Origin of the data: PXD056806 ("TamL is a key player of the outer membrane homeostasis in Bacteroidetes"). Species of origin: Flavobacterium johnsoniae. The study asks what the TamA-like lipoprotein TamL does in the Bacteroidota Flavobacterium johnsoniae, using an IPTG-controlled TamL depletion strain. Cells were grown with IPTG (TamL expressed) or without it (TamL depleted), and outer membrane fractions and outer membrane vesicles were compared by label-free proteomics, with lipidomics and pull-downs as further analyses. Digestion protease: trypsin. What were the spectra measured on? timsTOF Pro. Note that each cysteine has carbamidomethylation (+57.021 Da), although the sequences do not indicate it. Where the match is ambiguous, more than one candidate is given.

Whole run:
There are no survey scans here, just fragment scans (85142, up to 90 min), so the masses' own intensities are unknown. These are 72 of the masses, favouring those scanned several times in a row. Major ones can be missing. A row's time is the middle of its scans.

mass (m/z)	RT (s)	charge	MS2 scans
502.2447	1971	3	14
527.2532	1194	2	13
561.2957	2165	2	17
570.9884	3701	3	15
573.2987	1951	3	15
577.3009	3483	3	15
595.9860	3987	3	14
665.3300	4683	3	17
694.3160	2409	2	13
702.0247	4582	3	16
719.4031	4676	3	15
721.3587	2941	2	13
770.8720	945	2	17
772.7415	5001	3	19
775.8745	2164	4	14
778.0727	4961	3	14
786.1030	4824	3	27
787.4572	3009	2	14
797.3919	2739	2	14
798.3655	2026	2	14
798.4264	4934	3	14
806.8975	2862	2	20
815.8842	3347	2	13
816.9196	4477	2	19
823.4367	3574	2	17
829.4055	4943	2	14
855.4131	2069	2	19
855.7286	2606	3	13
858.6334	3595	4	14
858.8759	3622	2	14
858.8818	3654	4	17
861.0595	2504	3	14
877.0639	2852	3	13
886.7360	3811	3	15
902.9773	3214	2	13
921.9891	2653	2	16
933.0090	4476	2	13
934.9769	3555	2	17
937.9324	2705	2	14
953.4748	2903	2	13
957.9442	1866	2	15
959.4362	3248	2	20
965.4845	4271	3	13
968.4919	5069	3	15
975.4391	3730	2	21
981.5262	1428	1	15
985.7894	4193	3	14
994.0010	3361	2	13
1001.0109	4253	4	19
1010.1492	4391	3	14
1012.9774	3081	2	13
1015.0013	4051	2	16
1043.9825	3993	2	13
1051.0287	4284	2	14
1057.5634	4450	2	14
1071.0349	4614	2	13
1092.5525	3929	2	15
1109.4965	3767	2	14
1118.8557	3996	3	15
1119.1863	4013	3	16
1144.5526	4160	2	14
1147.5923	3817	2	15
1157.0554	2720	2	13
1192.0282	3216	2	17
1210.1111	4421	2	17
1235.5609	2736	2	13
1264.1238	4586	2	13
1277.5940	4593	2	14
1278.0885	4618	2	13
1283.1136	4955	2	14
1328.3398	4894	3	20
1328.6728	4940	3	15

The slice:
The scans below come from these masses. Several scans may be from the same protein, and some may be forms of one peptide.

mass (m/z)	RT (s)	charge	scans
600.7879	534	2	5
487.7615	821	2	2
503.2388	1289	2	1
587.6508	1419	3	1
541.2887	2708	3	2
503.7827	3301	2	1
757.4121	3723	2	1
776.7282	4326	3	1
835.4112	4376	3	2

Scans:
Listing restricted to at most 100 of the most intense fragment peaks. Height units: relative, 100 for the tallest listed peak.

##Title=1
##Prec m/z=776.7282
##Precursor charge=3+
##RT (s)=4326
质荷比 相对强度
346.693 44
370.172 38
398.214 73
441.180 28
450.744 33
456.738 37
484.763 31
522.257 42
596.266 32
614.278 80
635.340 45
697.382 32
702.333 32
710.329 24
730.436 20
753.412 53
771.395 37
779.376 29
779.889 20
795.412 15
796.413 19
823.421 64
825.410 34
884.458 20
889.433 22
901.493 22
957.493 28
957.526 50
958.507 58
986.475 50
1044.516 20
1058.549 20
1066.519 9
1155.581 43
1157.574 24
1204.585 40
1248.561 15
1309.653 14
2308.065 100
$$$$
Interpretation: MATHTAPIYGINTGFGSLYSVK - good
Source protein: Histidine ammonia-lyase (SAMN05444388_105324, A0A1M5PCS0)
Fragment matches: 450.744 [y8 2+], 522.257 [b10 2+], 710.329 [b7], 753.412 [y7], 779.376 [b15-H2O 2+], 986.475 [b9], 1058.549 [y10]

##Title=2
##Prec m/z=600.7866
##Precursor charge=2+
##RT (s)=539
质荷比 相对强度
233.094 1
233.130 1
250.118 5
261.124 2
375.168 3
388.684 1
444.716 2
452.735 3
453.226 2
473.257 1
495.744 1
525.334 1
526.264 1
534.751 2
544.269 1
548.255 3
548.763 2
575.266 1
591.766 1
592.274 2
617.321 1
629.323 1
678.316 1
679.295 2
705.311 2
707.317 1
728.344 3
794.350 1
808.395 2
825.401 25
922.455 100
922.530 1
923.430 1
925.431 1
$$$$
Interpretation: no confident match

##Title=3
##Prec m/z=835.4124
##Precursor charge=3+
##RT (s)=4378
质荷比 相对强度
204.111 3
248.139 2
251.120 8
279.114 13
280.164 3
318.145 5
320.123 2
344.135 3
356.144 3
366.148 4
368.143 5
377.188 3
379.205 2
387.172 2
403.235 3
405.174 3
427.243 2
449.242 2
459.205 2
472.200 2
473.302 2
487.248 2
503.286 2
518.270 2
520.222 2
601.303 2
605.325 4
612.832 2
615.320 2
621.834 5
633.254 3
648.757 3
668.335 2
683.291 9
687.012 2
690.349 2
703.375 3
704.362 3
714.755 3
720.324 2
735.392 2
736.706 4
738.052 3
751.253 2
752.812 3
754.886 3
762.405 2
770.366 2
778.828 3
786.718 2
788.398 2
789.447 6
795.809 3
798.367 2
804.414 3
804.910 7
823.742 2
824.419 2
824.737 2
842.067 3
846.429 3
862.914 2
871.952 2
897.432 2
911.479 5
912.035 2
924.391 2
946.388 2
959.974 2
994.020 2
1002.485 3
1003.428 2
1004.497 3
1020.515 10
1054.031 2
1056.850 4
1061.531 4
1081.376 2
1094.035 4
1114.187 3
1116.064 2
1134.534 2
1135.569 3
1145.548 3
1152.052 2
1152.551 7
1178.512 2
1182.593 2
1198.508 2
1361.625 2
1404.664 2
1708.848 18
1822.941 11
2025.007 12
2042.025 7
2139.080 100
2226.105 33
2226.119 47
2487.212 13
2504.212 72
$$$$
Interpretation: FMSPGYLTTGPGIYWSKDENLK - good
Source protein: DUF3078 domain-containing protein (SAMN05444388_101769, A0A1M5HAW1)
Fragment matches: 251.120 [a2], 279.114 [b2], 318.145 [int(PGY)], 366.148 [b3], 503.286 [y4], 520.222 [b5], 668.335 [y11-NH3 2+], 683.291 [b6], 804.414 [y14 2+], 846.429 [y15-NH3 2+], 897.432 [b8], 911.479 [y16 2+], 1002.485 [y8-NH3], 1061.531 [y19-NH3 2+], 1134.534 [b11-H2O], 1152.551 [b11], 1182.593 [y9], 1708.848 [y15], 2025.007 [y18-NH3], 2042.025 [y18], 2139.080 [y19], 2226.105 [y20], 2504.212 [precursor]

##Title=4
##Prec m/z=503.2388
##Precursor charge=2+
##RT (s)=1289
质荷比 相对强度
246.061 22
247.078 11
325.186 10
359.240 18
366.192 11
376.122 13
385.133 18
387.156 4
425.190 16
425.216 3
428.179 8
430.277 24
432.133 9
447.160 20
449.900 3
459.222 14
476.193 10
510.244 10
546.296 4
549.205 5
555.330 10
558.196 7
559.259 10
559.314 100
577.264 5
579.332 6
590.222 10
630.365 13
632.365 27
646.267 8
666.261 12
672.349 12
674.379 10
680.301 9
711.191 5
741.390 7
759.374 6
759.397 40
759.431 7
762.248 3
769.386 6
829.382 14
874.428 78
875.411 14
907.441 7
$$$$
Interpretation: MDEAEAIAR - firm
Source protein: Sulfatase (Fjoh_5023, A5F9U6)
Fragment matches: 247.078 [b2], 359.240 [y3], 376.122 [b3], 430.277 [y4], 447.160 [b4], 558.196 [b5-H2O], 559.314 [y5], 630.365 [y6], 741.390 [y7-H2O], 759.397 [y7], 874.428 [y8]

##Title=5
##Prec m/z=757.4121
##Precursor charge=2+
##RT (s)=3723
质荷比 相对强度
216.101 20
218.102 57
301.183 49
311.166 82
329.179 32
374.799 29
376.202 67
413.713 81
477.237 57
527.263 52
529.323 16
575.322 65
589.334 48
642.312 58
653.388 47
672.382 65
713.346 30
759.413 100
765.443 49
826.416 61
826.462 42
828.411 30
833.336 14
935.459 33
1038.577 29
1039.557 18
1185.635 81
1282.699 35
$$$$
Interpretation: NTIFIVIADHNTR - firm
Source protein: Sulfatase (Fjoh_5023, A5F9U6)
Fragment matches: 216.101 [b2], 301.183 [a3], 311.166 [b3-H2O], 329.179 [b3], 413.713 [y7 2+], 527.263 [y4], 589.334 [b5], 713.346 [y6], 826.416 [y7], 1038.577 [y9], 1185.635 [y10]

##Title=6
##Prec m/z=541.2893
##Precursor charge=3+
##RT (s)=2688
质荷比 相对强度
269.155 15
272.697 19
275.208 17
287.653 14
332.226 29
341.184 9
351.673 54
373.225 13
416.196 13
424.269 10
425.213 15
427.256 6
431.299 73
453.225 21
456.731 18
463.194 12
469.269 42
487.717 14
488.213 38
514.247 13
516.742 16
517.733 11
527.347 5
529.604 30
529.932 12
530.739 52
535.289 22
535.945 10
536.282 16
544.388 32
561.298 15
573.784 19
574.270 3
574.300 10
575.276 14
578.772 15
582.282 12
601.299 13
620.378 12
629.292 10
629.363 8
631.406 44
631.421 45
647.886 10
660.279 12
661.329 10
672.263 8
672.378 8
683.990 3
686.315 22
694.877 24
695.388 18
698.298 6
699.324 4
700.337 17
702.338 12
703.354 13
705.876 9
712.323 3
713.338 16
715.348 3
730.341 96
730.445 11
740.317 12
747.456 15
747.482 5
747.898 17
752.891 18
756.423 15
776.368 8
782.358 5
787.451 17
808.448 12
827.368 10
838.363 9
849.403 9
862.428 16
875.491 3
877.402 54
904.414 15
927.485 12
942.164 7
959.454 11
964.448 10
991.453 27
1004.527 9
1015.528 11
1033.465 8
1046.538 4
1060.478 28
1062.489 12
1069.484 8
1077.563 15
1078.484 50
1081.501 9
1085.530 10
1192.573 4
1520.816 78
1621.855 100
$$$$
Interpretation: TDDRLEFNSIVGKK - firm
Source protein: DUF3078 domain-containing protein (SAMN05444388_101769, A0A1M5HAW1)
Fragment matches: 272.697 [y5 2+], 275.208 [y2], 332.226 [y3], 373.225 [y7 2+], 431.299 [y4], 469.269 [y12 3+], 487.717 [b8-NH3 2+], 488.213 [b4], 527.347 [y5-NH3], 530.739 [b9-H2O 2+], 535.289 [precursor-H2O 3+], 544.388 [y5], 601.299 [b5], 631.421 [y6], 694.877 [y12-NH3 2+], 712.323 [b6-H2O], 730.341 [b6], 875.491 [y8-NH3], 877.402 [b7], 991.453 [b8], 1004.527 [y9-NH3], 1060.478 [b9-H2O], 1078.484 [b9], 1520.816 [y13], 1621.855 [precursor]

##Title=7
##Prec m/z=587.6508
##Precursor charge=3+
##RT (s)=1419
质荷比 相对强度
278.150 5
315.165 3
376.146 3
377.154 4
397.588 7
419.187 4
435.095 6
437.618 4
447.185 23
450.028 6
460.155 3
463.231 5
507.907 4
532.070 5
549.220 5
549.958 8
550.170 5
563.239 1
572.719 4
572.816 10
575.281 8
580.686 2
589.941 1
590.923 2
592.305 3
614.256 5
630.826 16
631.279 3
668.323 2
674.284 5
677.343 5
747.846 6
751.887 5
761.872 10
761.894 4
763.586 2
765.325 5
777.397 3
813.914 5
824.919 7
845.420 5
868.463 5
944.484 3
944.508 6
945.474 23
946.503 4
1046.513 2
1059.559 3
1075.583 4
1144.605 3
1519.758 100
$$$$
Interpretation: IKPYDAKPATVNNAMK - good
Source protein: Sulfatase (Fjoh_5023, A5F9U6)
Fragment matches: 278.150 [y2], 315.165 [int(DAK)], 376.146 [int(PYD)], 447.185 [int(PYDA)], 463.231 [y4], 572.816 [y11 2+], 575.281 [int(PYDAK)], 777.397 [y7], 945.474 [y9], 1144.605 [y11], 1519.758 [y14]

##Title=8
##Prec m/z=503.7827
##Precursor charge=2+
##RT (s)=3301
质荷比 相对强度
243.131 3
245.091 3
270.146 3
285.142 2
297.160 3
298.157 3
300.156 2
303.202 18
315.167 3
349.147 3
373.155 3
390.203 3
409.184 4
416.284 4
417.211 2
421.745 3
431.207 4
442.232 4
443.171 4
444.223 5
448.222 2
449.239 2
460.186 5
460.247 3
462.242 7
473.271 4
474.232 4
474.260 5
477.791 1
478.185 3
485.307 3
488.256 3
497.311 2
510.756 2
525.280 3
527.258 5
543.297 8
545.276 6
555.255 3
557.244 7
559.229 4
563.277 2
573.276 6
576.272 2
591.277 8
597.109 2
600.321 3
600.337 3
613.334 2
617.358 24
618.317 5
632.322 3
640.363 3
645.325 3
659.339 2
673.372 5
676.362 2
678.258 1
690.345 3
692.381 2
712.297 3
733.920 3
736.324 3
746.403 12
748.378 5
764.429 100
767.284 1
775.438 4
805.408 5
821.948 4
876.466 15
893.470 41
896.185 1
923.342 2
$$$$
Interpretation: LEFNSIVGK - firm
Source protein: DUF3078 domain-containing protein (SAMN05444388_101769, A0A1M5HAW1)
Fragment matches: 243.131 [b2], 303.202 [y3], 315.167 [int(NSI)], 349.147 [int(FNS)], 390.203 [b3], 416.284 [y4], 485.307 [y5-H2O], 563.277 [a5], 591.277 [b5], 600.337 [y6-NH3], 617.358 [y6], 764.429 [y7], 893.470 [y8]

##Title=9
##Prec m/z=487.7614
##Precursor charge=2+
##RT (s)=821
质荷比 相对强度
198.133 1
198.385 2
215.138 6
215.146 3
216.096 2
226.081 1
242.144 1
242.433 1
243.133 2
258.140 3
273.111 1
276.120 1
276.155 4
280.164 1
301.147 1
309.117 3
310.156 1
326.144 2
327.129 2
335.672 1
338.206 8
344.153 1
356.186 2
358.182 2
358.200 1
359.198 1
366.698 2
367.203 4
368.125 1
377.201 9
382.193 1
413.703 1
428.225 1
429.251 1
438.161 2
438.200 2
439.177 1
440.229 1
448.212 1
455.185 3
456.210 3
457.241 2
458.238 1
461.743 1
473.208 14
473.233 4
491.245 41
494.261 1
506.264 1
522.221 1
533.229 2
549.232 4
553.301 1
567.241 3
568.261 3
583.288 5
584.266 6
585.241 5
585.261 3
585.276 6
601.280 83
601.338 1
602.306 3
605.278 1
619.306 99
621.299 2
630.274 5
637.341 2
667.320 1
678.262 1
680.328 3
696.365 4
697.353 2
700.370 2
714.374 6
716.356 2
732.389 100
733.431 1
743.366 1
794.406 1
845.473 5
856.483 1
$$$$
Interpretation: ELIQNTEK - firm
Source protein: DUF3078 domain-containing protein (SAMN05444388_101769, A0A1M5HAW1)
Fragment matches: 215.138 [a2], 216.096 [int(NT)], 243.133 [b2], 276.155 [y2], 301.147 [y5-H2O 2+], 310.156 [y5 2+], 338.206 [b3-H2O], 358.182 [y6-NH3 2+], 366.698 [y6 2+], 377.201 [y3], 457.241 [int(IQNT)], 473.233 [y4-H2O], 491.245 [y4], 619.306 [y5], 714.374 [y6-H2O], 732.389 [y6], 845.473 [y7]

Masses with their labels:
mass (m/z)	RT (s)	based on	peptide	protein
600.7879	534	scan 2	unassigned	-
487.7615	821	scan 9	ELIQNTEK	DUF3078 domain-containing protein (A0A1M5HAW1)
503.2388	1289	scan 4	MDEAEAIAR	Sulfatase (A5F9U6)
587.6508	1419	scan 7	IKPYDAKPATVNNAMK	Sulfatase (A5F9U6)
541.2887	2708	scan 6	TDDRLEFNSIVGKK	DUF3078 domain-containing protein (A0A1M5HAW1)
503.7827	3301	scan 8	LEFNSIVGK	DUF3078 domain-containing protein (A0A1M5HAW1)
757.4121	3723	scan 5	NTIFIVIADHNTR	Sulfatase (A5F9U6)
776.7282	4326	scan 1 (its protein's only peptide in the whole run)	MATHTAPIYGINTGFGSLYSVK	Histidine ammonia-lyase (A0A1M5PCS0) (rests on one peptide)
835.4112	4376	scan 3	FMSPGYLTTGPGIYWSKDENLK	DUF3078 domain-containing protein (A0A1M5HAW1)

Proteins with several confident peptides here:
- Scans 3, 6, 8 and 9: 4 peptides of DUF3078 domain-containing protein (SAMN05444388_101769, A0A1M5HAW1). These scans cover residues 25-32, 113-126 and 165-186 of its 316 residues.
- Scans 4, 5 and 7: 3 peptides of Sulfatase (Fjoh_5023, A5F9U6). These scans cover residues 238-246, 456-471 and 492-504 of its 646 residues.